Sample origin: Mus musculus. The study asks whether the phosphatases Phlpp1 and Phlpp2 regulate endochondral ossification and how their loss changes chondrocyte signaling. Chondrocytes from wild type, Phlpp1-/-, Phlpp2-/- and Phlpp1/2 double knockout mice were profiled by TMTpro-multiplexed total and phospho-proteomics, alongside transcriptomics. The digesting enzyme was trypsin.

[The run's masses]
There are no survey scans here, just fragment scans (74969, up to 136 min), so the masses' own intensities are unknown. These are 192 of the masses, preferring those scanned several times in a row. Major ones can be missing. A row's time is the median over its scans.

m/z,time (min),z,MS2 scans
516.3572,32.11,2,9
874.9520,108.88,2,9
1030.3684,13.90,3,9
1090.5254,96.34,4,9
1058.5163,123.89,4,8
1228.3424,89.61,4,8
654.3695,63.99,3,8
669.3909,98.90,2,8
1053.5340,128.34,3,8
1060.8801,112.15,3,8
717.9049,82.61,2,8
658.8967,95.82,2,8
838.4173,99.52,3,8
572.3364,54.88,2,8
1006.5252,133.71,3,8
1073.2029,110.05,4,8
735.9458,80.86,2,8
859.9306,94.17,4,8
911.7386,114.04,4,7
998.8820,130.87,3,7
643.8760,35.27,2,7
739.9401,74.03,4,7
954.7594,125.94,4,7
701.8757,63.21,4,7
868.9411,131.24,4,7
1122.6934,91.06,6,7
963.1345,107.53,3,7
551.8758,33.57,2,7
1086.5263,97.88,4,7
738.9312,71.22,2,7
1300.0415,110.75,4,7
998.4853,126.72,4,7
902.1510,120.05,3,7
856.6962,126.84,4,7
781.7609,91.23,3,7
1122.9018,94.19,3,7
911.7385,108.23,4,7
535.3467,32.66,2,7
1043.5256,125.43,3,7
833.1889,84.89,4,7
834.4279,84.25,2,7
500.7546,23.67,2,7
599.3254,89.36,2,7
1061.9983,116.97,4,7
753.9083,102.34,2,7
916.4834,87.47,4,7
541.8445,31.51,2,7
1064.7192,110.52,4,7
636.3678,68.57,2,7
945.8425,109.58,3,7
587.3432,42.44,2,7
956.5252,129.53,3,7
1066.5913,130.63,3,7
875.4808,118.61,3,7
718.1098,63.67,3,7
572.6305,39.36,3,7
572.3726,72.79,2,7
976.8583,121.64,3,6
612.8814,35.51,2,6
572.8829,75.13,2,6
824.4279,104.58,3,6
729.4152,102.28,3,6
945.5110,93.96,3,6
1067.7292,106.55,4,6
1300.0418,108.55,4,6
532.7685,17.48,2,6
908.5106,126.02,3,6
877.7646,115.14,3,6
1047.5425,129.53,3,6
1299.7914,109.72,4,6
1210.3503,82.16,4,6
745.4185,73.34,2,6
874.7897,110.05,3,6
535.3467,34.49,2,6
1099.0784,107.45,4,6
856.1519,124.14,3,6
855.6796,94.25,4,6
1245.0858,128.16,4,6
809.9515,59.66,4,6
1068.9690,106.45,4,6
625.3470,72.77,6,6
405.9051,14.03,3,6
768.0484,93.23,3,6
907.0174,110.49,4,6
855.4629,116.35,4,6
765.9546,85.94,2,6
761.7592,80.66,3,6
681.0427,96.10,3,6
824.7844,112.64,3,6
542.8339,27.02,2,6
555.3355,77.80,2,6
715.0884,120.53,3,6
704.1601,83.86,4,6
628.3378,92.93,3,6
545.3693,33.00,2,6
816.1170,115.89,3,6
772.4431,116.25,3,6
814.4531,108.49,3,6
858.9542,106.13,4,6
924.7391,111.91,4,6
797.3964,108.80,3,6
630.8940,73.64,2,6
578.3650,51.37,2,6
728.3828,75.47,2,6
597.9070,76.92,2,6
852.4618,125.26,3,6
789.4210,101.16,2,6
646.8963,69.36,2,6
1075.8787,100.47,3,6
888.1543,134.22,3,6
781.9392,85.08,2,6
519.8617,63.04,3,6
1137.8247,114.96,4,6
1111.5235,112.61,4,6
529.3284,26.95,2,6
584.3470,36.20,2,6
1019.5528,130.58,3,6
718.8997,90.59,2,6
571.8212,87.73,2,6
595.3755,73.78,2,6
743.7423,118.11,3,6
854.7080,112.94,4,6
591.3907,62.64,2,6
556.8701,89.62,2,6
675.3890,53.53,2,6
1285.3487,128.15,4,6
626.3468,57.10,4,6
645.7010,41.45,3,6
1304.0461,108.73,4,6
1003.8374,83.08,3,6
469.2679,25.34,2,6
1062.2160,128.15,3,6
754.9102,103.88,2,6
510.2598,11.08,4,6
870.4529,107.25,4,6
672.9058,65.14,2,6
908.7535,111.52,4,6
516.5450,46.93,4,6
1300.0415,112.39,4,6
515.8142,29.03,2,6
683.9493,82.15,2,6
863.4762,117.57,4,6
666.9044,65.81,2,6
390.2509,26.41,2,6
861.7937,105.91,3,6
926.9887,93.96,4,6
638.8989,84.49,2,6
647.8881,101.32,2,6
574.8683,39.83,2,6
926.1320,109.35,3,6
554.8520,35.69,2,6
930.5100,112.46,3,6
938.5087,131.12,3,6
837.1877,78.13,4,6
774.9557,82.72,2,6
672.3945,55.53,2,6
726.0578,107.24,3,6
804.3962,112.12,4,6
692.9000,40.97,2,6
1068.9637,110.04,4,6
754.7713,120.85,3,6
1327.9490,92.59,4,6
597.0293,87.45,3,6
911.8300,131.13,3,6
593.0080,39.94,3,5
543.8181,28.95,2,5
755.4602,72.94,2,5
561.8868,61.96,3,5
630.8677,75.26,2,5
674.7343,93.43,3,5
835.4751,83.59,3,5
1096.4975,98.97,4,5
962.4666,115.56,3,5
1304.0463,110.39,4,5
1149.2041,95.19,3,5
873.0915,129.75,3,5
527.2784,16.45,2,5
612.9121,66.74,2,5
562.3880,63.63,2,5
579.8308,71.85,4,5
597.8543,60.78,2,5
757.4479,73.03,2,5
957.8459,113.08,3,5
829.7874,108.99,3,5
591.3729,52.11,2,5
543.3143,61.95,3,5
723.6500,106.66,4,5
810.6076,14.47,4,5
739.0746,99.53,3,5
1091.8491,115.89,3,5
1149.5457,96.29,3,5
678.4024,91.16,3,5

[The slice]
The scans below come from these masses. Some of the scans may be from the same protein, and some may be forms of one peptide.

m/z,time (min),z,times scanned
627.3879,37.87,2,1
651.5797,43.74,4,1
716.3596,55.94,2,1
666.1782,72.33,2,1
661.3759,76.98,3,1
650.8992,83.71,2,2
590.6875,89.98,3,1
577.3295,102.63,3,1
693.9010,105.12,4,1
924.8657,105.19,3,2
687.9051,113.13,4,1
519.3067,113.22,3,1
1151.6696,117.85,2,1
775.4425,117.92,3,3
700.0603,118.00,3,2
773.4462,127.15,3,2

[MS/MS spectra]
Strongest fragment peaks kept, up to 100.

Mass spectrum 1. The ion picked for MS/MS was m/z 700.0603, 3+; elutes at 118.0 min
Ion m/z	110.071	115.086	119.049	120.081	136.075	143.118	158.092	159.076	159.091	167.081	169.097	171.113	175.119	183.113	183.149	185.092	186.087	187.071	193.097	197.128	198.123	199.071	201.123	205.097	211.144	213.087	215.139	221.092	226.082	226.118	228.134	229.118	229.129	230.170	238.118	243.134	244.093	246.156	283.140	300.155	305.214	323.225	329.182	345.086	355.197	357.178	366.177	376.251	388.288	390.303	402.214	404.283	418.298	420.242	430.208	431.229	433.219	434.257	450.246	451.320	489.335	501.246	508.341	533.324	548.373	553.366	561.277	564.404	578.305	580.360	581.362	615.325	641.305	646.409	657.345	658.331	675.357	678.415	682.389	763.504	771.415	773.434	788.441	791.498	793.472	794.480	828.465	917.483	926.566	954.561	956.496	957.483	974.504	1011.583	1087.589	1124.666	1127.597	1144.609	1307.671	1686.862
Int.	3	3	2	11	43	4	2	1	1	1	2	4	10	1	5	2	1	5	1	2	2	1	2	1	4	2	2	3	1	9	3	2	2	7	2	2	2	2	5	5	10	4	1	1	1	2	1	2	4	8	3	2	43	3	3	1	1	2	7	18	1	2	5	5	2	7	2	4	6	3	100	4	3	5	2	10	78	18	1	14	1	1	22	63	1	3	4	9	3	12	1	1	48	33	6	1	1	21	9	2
Best candidate: [TMTpro]-LYPLYGLGELPQGFAR (secure)
Peak labels:
120.081	imm(F)
136.075	imm(Y)
143.118	int. GL-CO
158.092	y1-NH3
159.076	int. GE-CO
171.113	int. GL
175.119	y1
183.149	int. PL-CO
186.087	int. QG
187.071	int. GE
193.097	int. YG-CO
198.123	int. PQ-CO
205.097	int. GF
211.144	int. PL
215.139	int. EL-CO
221.092	int. YG
226.118	int. PQ
228.134	int. GLG
229.129	y2-NH3
243.134	int. EL
246.156	y2
283.140	int. PQG
300.155	int. LGE
305.214	whole tag
357.178	int. GLGE
390.303	a1
418.298	b1
430.208	int. PQGF
431.229	int. PLYG
433.219	y4-NH3
450.246	y4
501.246	int. PQGFA
553.366	a2
561.277	y5-NH3
578.305	y5
581.362	b2
658.331	y6-NH3
675.357	y6
678.415	b3
763.504	a4
771.415	y7-NH3
788.441	y7
791.498	b4
917.483	y8
926.566	a5
954.561	b5
956.496	y9-H2O
957.483	y9-NH3
974.504	y9
1011.583	b6
1087.589	y10
1124.666	b7
1144.609	y11
1307.671	y12

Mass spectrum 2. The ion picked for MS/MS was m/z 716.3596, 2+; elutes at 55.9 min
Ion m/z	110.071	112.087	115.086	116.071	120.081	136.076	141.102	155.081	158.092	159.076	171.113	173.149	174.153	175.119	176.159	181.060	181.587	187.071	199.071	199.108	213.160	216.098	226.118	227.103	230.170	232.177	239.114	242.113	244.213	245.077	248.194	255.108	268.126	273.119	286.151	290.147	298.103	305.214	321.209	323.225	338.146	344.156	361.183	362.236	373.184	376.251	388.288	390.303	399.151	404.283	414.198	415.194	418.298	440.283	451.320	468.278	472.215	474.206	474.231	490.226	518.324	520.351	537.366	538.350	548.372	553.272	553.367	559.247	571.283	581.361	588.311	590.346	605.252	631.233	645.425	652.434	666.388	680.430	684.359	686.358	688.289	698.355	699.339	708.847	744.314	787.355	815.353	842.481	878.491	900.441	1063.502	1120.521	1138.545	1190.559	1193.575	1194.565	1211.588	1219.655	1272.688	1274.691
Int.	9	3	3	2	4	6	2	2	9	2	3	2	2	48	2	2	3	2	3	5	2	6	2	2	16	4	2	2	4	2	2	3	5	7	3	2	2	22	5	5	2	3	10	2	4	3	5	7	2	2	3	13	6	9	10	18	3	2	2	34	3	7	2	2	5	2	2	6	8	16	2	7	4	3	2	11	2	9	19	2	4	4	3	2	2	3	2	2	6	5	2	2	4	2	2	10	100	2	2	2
Best candidate: [TMTpro]-YLVM[Oxidation]DEADR (secure)
Peak labels:
112.087	imm(R-NH3)
136.076	imm(Y)
158.092	y1-NH3
175.119	y1
273.119	y2-NH3
290.147	y2
305.214	whole tag
344.156	y3-NH3
361.183	y3
440.283	a1
468.278	b1
472.215	y4-H2O
474.206	y8-NH3 2+
490.226	y4
553.367	a2
581.361	b2
605.252	y5
652.434	a3
680.430	b3
684.359	parent-CH4SO 2+
688.289	y6-CH4SO
787.355	y7-CH4SO
878.491	b5-CH4SO
900.441	y8-CH4SO

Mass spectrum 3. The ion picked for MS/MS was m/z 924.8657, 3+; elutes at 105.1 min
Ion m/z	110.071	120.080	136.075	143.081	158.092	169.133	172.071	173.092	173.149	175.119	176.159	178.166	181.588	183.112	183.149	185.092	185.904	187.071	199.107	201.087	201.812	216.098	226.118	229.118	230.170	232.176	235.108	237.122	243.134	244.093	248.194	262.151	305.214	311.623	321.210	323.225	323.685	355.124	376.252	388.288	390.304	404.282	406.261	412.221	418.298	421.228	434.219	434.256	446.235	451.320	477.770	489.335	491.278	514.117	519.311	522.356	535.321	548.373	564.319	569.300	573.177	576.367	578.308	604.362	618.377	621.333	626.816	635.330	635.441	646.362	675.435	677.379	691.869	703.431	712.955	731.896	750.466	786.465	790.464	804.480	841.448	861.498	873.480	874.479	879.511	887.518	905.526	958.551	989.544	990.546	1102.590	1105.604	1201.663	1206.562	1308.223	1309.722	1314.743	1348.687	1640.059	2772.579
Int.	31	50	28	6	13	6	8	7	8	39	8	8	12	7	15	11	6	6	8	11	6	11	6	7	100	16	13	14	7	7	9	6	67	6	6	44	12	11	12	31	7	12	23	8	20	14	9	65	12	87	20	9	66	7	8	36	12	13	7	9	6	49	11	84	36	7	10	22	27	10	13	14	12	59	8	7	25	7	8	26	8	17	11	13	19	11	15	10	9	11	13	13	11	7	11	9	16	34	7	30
Best candidate: [TMTpro]-EGIVTTAEQDIK[TMTpro]EDIAK[TMTpro] (secure)
Peak labels:
305.214	whole tag
406.261	a1
434.256	b1
451.320	y1
491.278	b2
522.356	y2
576.367	a3
604.362	b3
635.441	y3
675.435	a4
677.379	int. K[TMTpro]ED
703.431	b4
712.955	y7 2+
750.466	y4
786.465	b5-H2O
790.464	int. DIK[TMTpro]E
804.480	b5
861.498	y5-H2O
879.511	y5
887.518	b6-H2O
905.526	b6
958.551	b7-H2O
1105.604	b8
1348.687	b10
2772.579	parent

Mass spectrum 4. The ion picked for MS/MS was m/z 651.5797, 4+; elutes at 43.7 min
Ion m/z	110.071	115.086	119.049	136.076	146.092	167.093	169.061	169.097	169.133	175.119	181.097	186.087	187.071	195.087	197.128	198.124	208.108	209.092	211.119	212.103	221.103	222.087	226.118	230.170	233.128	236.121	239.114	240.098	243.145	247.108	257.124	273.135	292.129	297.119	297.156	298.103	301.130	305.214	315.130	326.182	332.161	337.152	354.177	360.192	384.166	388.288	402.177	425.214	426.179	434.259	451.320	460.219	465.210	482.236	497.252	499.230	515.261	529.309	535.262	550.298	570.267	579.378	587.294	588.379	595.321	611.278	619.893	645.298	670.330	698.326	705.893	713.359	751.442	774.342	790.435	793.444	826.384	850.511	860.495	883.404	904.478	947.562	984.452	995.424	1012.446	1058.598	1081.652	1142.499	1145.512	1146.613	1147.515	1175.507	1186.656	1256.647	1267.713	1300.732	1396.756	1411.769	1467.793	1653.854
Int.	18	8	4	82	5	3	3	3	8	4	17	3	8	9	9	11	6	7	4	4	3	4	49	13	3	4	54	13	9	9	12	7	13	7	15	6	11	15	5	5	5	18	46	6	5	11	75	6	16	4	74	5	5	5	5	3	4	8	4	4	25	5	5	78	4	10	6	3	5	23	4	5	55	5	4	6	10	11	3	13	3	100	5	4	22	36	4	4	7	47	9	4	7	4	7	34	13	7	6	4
Best candidate: THYPAQQGEYQPQQPVYHK[TMTpro] (secure)
Peak labels:
110.071	imm(H)
136.076	imm(Y)
169.061	int. GE-H2O
169.097	int. PA
169.133	int. PV-CO
186.087	int. QG
187.071	int. GE
197.128	int. PV
198.124	int. QP-CO
211.119	a2
221.103	b2-H2O
226.118	int. QP
239.114	b2
257.124	int. QQ
273.135	int. HY-CO
292.129	int. YQ
297.119	int. QGE-H2O
297.156	int. PAQ
301.130	int. HY
305.214	whole tag
315.130	int. QGE
332.161	int. YPA
354.177	int. QPQ
360.192	int. PVY
384.166	b3-H2O
402.177	b3
425.214	int. PAQQ
451.320	y1
460.219	int. YPAQ
482.236	int. QPQQ
497.252	int. PVYH
499.230	b4
550.298	int. PQQPV
570.267	b5
588.379	y2
611.278	int. PAQQGE
670.330	a6
698.326	b6
713.359	int. PQQPVY
751.442	y3
826.384	b7
850.511	y4
883.404	b8
947.562	y5
984.452	a9
995.424	b9-NH3
1012.446	b9
1058.598	y6-NH3
1147.515	a10
1175.507	b10
1186.656	y7-NH3
1300.732	y8
1411.769	y9-NH3

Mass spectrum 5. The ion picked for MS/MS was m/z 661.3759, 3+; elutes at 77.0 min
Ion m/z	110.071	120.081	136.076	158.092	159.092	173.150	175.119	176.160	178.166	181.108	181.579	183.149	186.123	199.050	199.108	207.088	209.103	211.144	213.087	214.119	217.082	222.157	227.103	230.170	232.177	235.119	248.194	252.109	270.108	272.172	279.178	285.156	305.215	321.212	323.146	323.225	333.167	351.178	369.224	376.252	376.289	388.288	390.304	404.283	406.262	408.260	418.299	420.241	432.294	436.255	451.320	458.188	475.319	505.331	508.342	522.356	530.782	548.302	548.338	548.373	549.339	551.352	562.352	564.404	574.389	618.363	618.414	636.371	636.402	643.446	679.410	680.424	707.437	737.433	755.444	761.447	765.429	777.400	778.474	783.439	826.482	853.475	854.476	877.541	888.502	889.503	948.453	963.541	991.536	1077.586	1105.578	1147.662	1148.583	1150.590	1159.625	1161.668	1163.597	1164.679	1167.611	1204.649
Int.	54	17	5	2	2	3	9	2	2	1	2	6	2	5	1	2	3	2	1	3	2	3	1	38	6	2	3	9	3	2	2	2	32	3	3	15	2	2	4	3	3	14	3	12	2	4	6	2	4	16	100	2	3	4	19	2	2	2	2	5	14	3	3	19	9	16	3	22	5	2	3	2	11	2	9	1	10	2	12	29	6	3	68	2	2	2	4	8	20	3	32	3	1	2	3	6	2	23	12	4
Best candidate: [TMTpro]-MISFAHNVAAQGK[TMTpro] (secure)
Peak labels:
110.071	imm(H)
120.081	imm(F)
181.108	int. AH-CO
186.123	int. NV-CO
209.103	int. AH
214.119	int. NV
252.109	int. HN
285.156	int. NVA
305.215	whole tag
323.146	int. AHN
351.178	int. HNV
408.260	a1
436.255	b1
451.320	y1
508.342	y2
549.339	b2
618.363	b3-H2O
636.371	b3
636.402	y3
707.437	y4
755.444	a4
761.447	y5-NH3
765.429	b4-H2O
778.474	y5
783.439	b4
826.482	a5
854.476	b5
877.541	y6
963.541	a6
991.536	b6
1077.586	a7
1105.578	b7
1204.649	b8

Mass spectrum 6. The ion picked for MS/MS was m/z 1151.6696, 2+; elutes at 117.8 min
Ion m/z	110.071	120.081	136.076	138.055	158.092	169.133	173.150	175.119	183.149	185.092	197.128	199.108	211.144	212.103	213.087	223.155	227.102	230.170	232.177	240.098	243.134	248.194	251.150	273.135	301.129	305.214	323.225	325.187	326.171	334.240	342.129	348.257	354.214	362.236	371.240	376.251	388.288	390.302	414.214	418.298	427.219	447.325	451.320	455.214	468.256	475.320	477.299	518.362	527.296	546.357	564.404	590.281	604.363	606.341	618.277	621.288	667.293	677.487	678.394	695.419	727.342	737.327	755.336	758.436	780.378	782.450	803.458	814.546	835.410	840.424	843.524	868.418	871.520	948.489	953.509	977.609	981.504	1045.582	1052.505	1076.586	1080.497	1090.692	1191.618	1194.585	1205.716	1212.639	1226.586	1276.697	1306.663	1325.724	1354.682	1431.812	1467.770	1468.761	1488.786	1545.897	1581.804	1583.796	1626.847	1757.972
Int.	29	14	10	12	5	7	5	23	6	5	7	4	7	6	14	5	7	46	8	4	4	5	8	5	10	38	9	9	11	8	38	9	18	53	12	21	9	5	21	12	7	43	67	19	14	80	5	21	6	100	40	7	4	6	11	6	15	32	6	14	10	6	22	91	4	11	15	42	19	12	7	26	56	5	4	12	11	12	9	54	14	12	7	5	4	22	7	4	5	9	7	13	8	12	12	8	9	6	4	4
Best candidate: [TMTpro]-GLAPDLPEDLYHLIK[TMTpro] (secure)
Peak labels:
110.071	imm(H)
136.076	imm(Y)
183.149	int. LP-CO
185.092	int. PD-CO
199.108	int. PE-CO
211.144	int. LP
213.087	int. PD
223.155	int. HL-CO
227.102	int. PE
251.150	int. HL
273.135	int. YH-CO
301.129	int. YH
305.214	whole tag
326.171	int. PDL
334.240	a1
342.129	int. PED
362.236	b1
414.214	int. LYH
447.325	a2
451.320	y1
455.214	int. DLPE
475.320	b2
518.362	a3
527.296	int. LYHL
546.357	b3
564.404	y2
618.277	int. PEDLY
667.293	int. PDLPED
677.487	y3
755.336	int. PEDLYH
758.436	b5
814.546	y4
843.524	a6
871.520	b6
977.609	y5
1090.692	y6
1205.716	y7
1212.639	b9
1325.724	b10
1431.812	y9
1488.786	b11

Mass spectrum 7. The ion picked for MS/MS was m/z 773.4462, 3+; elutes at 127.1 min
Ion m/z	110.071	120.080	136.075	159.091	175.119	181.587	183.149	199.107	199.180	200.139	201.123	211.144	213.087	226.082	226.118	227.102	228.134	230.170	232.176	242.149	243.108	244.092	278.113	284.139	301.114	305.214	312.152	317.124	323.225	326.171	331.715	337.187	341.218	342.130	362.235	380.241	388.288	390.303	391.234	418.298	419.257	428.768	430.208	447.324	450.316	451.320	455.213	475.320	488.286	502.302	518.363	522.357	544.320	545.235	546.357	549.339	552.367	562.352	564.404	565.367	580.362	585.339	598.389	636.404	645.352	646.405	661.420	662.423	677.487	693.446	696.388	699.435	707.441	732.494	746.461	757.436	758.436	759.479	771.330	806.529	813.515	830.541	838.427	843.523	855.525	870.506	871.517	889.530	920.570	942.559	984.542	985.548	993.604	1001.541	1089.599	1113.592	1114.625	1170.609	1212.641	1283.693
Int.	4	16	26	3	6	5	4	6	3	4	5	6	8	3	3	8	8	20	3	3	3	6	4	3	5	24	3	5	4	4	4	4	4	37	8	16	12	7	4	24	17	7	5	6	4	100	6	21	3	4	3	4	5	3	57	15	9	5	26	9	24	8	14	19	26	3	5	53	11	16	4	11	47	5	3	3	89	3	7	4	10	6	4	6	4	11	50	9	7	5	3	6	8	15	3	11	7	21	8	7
Against scan 6, this peptide measures about 15.99 Da heavier. Shared peaks include scan 6's b2, b3, b5, b6, b9, y1, y2 and y3. Shifted by that mass: that scan's y4 to 830.541, y5 to 993.604.
Best candidate: [TMTpro]-GLAPDLPEDLYH[Oxidation]LIK[TMTpro] (probable)
Peak labels:
110.071	imm(H)
136.075	imm(Y)
305.214	whole tag
326.171	int. PDL
342.130	int. PED
362.235	b1
430.208	int. LYH[Oxidation]
447.324	a2
451.320	y1
455.213	int. DLPE
475.320	b2
518.363	a3
545.235	int. DLYH[Oxidation]
546.357	b3
564.404	y2
677.487	y3
758.436	b5
771.330	int. PEDLYH[Oxidation]
813.515	y4-NH3
830.541	y4
843.523	a6
871.517	b6
993.604	y5
1212.641	b9

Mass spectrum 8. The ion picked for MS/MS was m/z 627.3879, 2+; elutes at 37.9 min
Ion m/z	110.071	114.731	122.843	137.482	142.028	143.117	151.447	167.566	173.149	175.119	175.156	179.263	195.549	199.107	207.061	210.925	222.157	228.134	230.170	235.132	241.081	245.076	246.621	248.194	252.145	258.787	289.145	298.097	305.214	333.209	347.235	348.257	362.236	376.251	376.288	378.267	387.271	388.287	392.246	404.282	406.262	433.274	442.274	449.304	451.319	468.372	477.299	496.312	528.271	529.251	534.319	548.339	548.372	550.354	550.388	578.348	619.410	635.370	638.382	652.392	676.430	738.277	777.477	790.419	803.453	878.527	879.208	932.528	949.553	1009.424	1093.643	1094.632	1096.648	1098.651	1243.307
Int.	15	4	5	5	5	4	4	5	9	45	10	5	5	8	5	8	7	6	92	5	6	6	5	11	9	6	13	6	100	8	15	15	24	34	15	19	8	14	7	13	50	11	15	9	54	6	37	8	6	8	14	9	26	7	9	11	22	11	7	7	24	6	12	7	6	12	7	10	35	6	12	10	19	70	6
Best candidate: [TMTpro]-ATGTAPK[TMTpro] (secure)
Peak labels:
305.214	whole tag
348.257	a1
376.251	b1
449.304	a2
451.319	y1
477.299	b2
534.319	b3
548.372	y2
619.410	y3
635.370	b4
777.477	y5
803.453	b6
878.527	y6

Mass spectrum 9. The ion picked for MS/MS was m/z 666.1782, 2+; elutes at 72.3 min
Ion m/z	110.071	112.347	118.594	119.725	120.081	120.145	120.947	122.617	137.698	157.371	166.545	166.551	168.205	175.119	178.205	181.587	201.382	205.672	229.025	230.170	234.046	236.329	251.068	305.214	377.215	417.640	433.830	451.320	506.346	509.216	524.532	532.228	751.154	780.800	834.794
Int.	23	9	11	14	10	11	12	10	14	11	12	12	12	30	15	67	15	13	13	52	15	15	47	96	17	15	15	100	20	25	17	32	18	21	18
Best candidate: no peptide assigned

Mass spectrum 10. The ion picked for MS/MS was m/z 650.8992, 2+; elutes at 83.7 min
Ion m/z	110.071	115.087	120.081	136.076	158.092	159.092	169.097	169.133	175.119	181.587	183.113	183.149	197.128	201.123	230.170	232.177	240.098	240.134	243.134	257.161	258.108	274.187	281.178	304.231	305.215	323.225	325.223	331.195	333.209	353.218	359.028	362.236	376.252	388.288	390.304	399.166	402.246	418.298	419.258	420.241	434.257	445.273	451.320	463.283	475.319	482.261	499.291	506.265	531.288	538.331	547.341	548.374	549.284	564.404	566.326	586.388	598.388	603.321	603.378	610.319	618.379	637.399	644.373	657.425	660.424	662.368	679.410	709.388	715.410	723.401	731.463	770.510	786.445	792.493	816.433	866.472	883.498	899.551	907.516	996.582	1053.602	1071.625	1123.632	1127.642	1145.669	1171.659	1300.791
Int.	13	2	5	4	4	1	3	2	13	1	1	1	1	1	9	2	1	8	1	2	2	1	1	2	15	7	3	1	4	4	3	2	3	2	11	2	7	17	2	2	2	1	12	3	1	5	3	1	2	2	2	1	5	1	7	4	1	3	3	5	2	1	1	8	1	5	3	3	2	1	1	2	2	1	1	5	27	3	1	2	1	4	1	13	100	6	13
Best candidate: [TMTpro]-LPAALEQVR (secure)
Peak labels:
158.092	y1-NH3
175.119	y1
240.134	int. PAA
257.161	y2-NH3
274.187	y2
305.215	whole tag
353.218	int. PAAL
390.304	a1
402.246	y3
418.298	b1
482.261	int. PAALE
531.288	y4
586.388	b3
610.319	int. PAALEQ
644.373	y5
657.425	b4
715.410	y6
770.510	b5
786.445	y7
866.472	y8-NH3
883.498	y8
899.551	b6
1300.791	parent
Probably mixed in: [TMTpro]-NFILDQTNVSAAAQR [z=3] - b2 566.326, y6 603.321, b3 679.410, b4 792.493, y8 816.433, b5 907.516

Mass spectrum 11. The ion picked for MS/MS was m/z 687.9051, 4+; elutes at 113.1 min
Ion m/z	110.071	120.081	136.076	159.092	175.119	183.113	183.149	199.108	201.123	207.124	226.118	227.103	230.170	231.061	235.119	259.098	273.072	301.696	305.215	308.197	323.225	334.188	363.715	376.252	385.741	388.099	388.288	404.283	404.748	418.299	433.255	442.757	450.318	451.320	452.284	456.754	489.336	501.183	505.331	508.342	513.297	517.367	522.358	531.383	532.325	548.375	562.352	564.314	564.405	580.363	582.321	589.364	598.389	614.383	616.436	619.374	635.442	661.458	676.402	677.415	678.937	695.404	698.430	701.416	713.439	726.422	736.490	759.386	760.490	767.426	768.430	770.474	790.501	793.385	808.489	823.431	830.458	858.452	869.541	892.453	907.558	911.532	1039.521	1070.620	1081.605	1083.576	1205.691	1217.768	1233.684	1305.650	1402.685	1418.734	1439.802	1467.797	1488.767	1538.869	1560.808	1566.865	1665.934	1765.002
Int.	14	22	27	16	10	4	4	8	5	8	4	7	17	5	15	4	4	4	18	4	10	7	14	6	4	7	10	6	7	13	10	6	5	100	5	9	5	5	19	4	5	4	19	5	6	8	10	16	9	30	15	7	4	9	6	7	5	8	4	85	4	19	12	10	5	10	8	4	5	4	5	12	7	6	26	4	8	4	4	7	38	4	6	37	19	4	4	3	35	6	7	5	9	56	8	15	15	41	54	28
Best candidate: [TMTpro]-NYLLVYYPHVVVPPLPEK[TMTpro] (secure)
Peak labels:
110.071	imm(H)
136.076	imm(Y)
199.108	int. PE-CO
207.124	int. PH-CO
227.103	int. PE
235.119	int. PH
305.215	whole tag
308.197	int. PPL
334.188	int. PHV
433.255	int. PHVV
451.320	y1
532.325	int. PHVVV
562.352	y2-H2O
564.314	b2-H2O
580.363	y2
582.321	b2
677.415	y3
695.404	b3
790.501	y4
808.489	b4
869.541	y5-H2O
907.558	b5
1070.620	b6
1205.691	a7
1233.684	b7
1439.802	a9
1467.797	b9
1538.869	a10
1566.865	b10
1665.934	b11
1765.002	b12

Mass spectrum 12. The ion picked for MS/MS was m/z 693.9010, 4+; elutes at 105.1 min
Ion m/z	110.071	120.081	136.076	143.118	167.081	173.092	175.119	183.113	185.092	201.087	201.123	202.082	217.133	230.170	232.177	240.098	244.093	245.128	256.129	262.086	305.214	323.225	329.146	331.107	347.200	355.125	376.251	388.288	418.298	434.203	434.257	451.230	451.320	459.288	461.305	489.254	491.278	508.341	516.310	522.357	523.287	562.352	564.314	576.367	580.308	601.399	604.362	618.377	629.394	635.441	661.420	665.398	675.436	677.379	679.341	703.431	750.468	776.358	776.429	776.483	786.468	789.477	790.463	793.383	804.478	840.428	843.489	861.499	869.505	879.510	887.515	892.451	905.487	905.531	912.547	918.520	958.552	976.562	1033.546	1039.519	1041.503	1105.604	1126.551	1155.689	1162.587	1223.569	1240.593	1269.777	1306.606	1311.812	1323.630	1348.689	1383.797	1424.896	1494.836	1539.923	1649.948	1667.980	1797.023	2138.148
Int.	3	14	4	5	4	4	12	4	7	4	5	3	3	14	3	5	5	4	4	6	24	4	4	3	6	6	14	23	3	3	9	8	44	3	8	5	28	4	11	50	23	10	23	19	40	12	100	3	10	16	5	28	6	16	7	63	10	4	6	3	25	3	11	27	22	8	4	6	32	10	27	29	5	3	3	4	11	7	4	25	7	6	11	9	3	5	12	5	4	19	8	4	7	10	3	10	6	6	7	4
The same neutral mass as scan 3, in a different charge state and at about the same time. Recurring here: scan 3's b6, b8, b10, y1, y2, y3, y4 and y5.
Best candidate: [TMTpro]-EGIVTTAEQDIK[TMTpro]EDIAK[TMTpro] (secure)
Peak labels:
173.092	int. TA
183.113	int. VT-H2O
201.087	int. AE
201.123	int. VT
244.093	int. QD
305.214	whole tag
329.146	int. AEQ
434.257	b1
451.320	y1
491.278	b2
522.357	y2
562.352	int. K[TMTpro]E
576.367	a3
604.362	b3
635.441	y3
661.420	int. DIK[TMTpro]
675.436	a4
677.379	int. K[TMTpro]ED
703.431	b4
750.468	y4
776.483	a5
786.468	b5-H2O
789.477	int. QDIK[TMTpro]
790.463	int. DIK[TMTpro]E
804.478	b5
861.499	y5-H2O
879.510	y5
887.515	b6-H2O
905.531	b6
958.552	b7-H2O
976.562	b7
1105.604	b8
1311.812	y6
1348.689	b10
1424.896	y7
1539.923	y8
1667.980	y9
1797.023	y10
2138.148	b14

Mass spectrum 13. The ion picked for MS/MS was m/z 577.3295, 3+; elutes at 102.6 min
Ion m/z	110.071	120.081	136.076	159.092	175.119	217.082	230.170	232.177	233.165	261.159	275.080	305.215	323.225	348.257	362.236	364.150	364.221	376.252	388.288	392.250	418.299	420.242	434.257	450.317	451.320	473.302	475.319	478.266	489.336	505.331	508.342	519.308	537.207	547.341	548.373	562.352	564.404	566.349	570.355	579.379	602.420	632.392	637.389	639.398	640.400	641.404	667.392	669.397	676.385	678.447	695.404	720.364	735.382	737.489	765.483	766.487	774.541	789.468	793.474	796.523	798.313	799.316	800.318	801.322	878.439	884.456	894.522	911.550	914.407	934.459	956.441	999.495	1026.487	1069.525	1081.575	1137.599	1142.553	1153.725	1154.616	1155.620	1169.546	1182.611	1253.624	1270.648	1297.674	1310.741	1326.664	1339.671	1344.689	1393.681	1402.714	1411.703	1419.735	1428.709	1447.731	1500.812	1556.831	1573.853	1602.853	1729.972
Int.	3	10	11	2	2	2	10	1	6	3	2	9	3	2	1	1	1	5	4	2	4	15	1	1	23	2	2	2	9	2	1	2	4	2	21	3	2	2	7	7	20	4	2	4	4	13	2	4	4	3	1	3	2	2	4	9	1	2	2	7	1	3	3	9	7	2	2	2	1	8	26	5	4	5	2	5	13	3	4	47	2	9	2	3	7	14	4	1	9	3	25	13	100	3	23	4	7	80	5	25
Best candidate: [TMTpro]-DWNVDLIPK[TMTpro] with a sodium ion in place of a proton (+21.982 Da); the site is not settled (probable)
Peak labels:
159.092	imm(W)
305.215	whole tag
392.250	a1
420.242	b1
451.320	y1
548.373	y2
720.364	b3
774.541	y4
894.522	y5-NH3
911.550	y5
956.441	b5
1069.525	b6
1154.616	a7
1182.611	b7
1310.741	y8
1729.972	parent

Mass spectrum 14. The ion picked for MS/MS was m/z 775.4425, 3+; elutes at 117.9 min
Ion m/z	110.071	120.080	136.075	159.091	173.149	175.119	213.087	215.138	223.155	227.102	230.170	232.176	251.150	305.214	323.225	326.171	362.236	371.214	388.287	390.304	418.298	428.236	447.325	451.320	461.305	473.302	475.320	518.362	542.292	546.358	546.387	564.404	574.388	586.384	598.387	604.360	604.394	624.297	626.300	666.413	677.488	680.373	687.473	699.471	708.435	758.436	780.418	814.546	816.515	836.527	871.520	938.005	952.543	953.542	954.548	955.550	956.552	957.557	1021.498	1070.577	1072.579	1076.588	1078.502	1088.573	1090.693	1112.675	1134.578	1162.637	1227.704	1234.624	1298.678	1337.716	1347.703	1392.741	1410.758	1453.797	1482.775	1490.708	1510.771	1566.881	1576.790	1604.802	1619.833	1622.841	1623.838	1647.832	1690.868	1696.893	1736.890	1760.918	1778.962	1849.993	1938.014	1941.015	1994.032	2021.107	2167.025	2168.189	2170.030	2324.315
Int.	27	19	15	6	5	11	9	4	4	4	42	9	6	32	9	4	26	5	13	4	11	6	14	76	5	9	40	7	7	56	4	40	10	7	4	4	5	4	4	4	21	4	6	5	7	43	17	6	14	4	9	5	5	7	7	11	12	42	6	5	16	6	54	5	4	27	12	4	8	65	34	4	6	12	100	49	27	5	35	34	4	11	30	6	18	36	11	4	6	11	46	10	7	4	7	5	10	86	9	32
Compared with scan 6, the neutral mass is about 21.98 Da heavier. Shared peaks include scan 6's b3, b5, b6, y1, y2, y3, y4 and y6. Shifted by that mass: that scan's b9 to 1234.624, b10 to 1347.703, b11 to 1510.771, y7 to 1227.704, y9 to 1453.797.
Best candidate: [TMTpro]-GLAPDLPEDLYHLIK[TMTpro], carrying a sodium ion in place of a proton (+21.982 Da) at an undetermined site (probable)
Peak labels:
110.071	imm(H)
136.075	imm(Y)
213.087	int. PD
223.155	int. HL-CO
227.102	int. PE
251.150	int. HL
305.214	whole tag
326.171	int. PDL
362.236	b1
447.325	a2
451.320	y1
475.320	b2
518.362	a3
546.358	b3
564.404	y2
677.488	y3
758.436	b5
814.546	y4
871.520	b6
1090.693	y6
1227.704	y7
1234.624	b9
1347.703	b10
1453.797	y9
1482.775	a11
1510.771	b11
1566.881	y10
1619.833	a12
1647.832	b12
1760.918	b13
1778.962	y12
1849.993	y13
2324.315	parent

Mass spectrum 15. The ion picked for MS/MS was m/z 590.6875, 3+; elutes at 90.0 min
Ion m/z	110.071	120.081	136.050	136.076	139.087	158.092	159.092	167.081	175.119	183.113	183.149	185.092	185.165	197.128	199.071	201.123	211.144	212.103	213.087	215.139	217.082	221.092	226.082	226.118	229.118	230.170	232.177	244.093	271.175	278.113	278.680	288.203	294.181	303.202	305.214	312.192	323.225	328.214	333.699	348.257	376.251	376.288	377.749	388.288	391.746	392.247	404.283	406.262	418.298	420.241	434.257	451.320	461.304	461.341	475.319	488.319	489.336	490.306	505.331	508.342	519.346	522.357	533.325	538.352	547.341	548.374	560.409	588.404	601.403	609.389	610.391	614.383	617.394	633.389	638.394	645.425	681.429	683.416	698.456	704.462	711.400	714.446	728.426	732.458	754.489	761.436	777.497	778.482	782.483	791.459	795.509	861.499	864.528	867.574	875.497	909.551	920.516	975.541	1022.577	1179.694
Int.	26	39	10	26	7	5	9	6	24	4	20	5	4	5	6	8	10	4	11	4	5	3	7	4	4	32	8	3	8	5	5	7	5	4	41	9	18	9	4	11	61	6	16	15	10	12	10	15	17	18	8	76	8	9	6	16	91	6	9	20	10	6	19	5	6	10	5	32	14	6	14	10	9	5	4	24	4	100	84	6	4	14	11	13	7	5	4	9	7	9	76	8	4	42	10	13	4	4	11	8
Best candidate: [TMTpro]-ALVGSENPPLTVIR (secure)
Peak labels:
158.092	y1-NH3
175.119	y1
271.175	y2-NH3
288.203	y2
294.181	int. PLT-H2O
305.214	whole tag
312.192	int. PLT
348.257	a1
376.251	b1
461.341	a2
488.319	y4
489.336	b2
560.409	a3
588.404	b3
601.403	y5
645.425	b4
681.429	y6-NH3
698.456	y6
704.462	a5
714.446	b5-H2O
732.458	b5
777.497	y7-H2O
778.482	y7-NH3
795.509	y7
861.499	b6
909.551	y8
975.541	b7

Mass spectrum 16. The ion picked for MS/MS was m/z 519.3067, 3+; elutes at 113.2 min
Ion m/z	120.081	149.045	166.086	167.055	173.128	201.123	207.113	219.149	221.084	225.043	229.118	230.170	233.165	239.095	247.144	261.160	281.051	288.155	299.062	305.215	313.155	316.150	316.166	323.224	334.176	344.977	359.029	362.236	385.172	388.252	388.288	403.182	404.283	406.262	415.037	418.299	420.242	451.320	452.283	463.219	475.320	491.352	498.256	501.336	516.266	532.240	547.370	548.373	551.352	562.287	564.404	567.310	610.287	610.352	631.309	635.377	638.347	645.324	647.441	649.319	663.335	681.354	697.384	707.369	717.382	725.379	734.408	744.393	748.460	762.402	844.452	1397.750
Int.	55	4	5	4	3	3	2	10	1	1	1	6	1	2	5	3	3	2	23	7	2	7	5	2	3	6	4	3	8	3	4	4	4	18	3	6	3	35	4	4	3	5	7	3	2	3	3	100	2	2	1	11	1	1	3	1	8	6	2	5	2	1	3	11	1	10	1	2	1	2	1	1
Best candidate: FVSISDLFVPK[TMTpro] (secure)
Peak labels:
120.081	imm(F)
173.128	int. SI-CO
201.123	int. SI
219.149	a2
229.118	int. DL
233.165	int. LF-CO
247.144	b2
261.160	int. LF
288.155	int. SIS
305.215	whole tag
316.150	int. ISD
316.166	b3-H2O
334.176	b3
403.182	int. SISD
451.320	y1
463.219	int. SDLF
548.373	y2
631.309	b6-H2O
647.441	y3
649.319	b6
734.408	a7
744.393	b7-H2O
762.402	b7

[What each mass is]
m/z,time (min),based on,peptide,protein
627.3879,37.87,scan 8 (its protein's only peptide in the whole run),[TMTpro]-ATGTAPK[TMTpro],Clstn2 (rests on one peptide)
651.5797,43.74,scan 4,THYPAQQGEYQPQQPVYHK[TMTpro],Bag3
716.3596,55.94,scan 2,[TMTpro]-YLVM[Oxidation]DEADR,Ddx47
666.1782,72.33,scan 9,unknown,-
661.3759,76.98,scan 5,[TMTpro]-MISFAHNVAAQGK[TMTpro],Gdi2
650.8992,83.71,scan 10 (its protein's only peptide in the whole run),[TMTpro]-LPAALEQVR,Nbr1 (rests on one peptide)
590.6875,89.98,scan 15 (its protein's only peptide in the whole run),[TMTpro]-ALVGSENPPLTVIR,Iqgap2 (rests on one peptide)
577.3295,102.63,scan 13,"[TMTpro]-DWNVDLIPK[TMTpro] plus a sodium ion in place of a proton (+21.982 Da), site not determined",Gdi2 (or a close relative)
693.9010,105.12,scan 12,[TMTpro]-EGIVTTAEQDIK[TMTpro]EDIAK[TMTpro],Trap1
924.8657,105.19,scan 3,[TMTpro]-EGIVTTAEQDIK[TMTpro]EDIAK[TMTpro],Trap1
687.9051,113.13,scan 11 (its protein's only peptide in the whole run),[TMTpro]-NYLLVYYPHVVVPPLPEK[TMTpro],Snx4 (rests on one peptide)
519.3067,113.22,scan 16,FVSISDLFVPK[TMTpro],Gdi2
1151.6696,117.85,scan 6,[TMTpro]-GLAPDLPEDLYHLIK[TMTpro],Rps13
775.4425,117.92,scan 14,"[TMTpro]-GLAPDLPEDLYHLIK[TMTpro], carrying a sodium ion in place of a proton (+21.982 Da) at an undetermined site",Rps13
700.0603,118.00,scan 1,[TMTpro]-LYPLYGLGELPQGFAR,Gdi2 (or a close relative)
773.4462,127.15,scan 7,[TMTpro]-GLAPDLPEDLYH[Oxidation]LIK[TMTpro],Rps13

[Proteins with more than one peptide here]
- Scans 1, 5, 13 and 16: 4 peptides of Rab GDP dissociation inhibitor beta (Gdi2, Q61598). These scans cover residues 71-79, 225-240, 336-348 and 380-390 of its 445 residues. 2 of the peptides could also come from a close relative.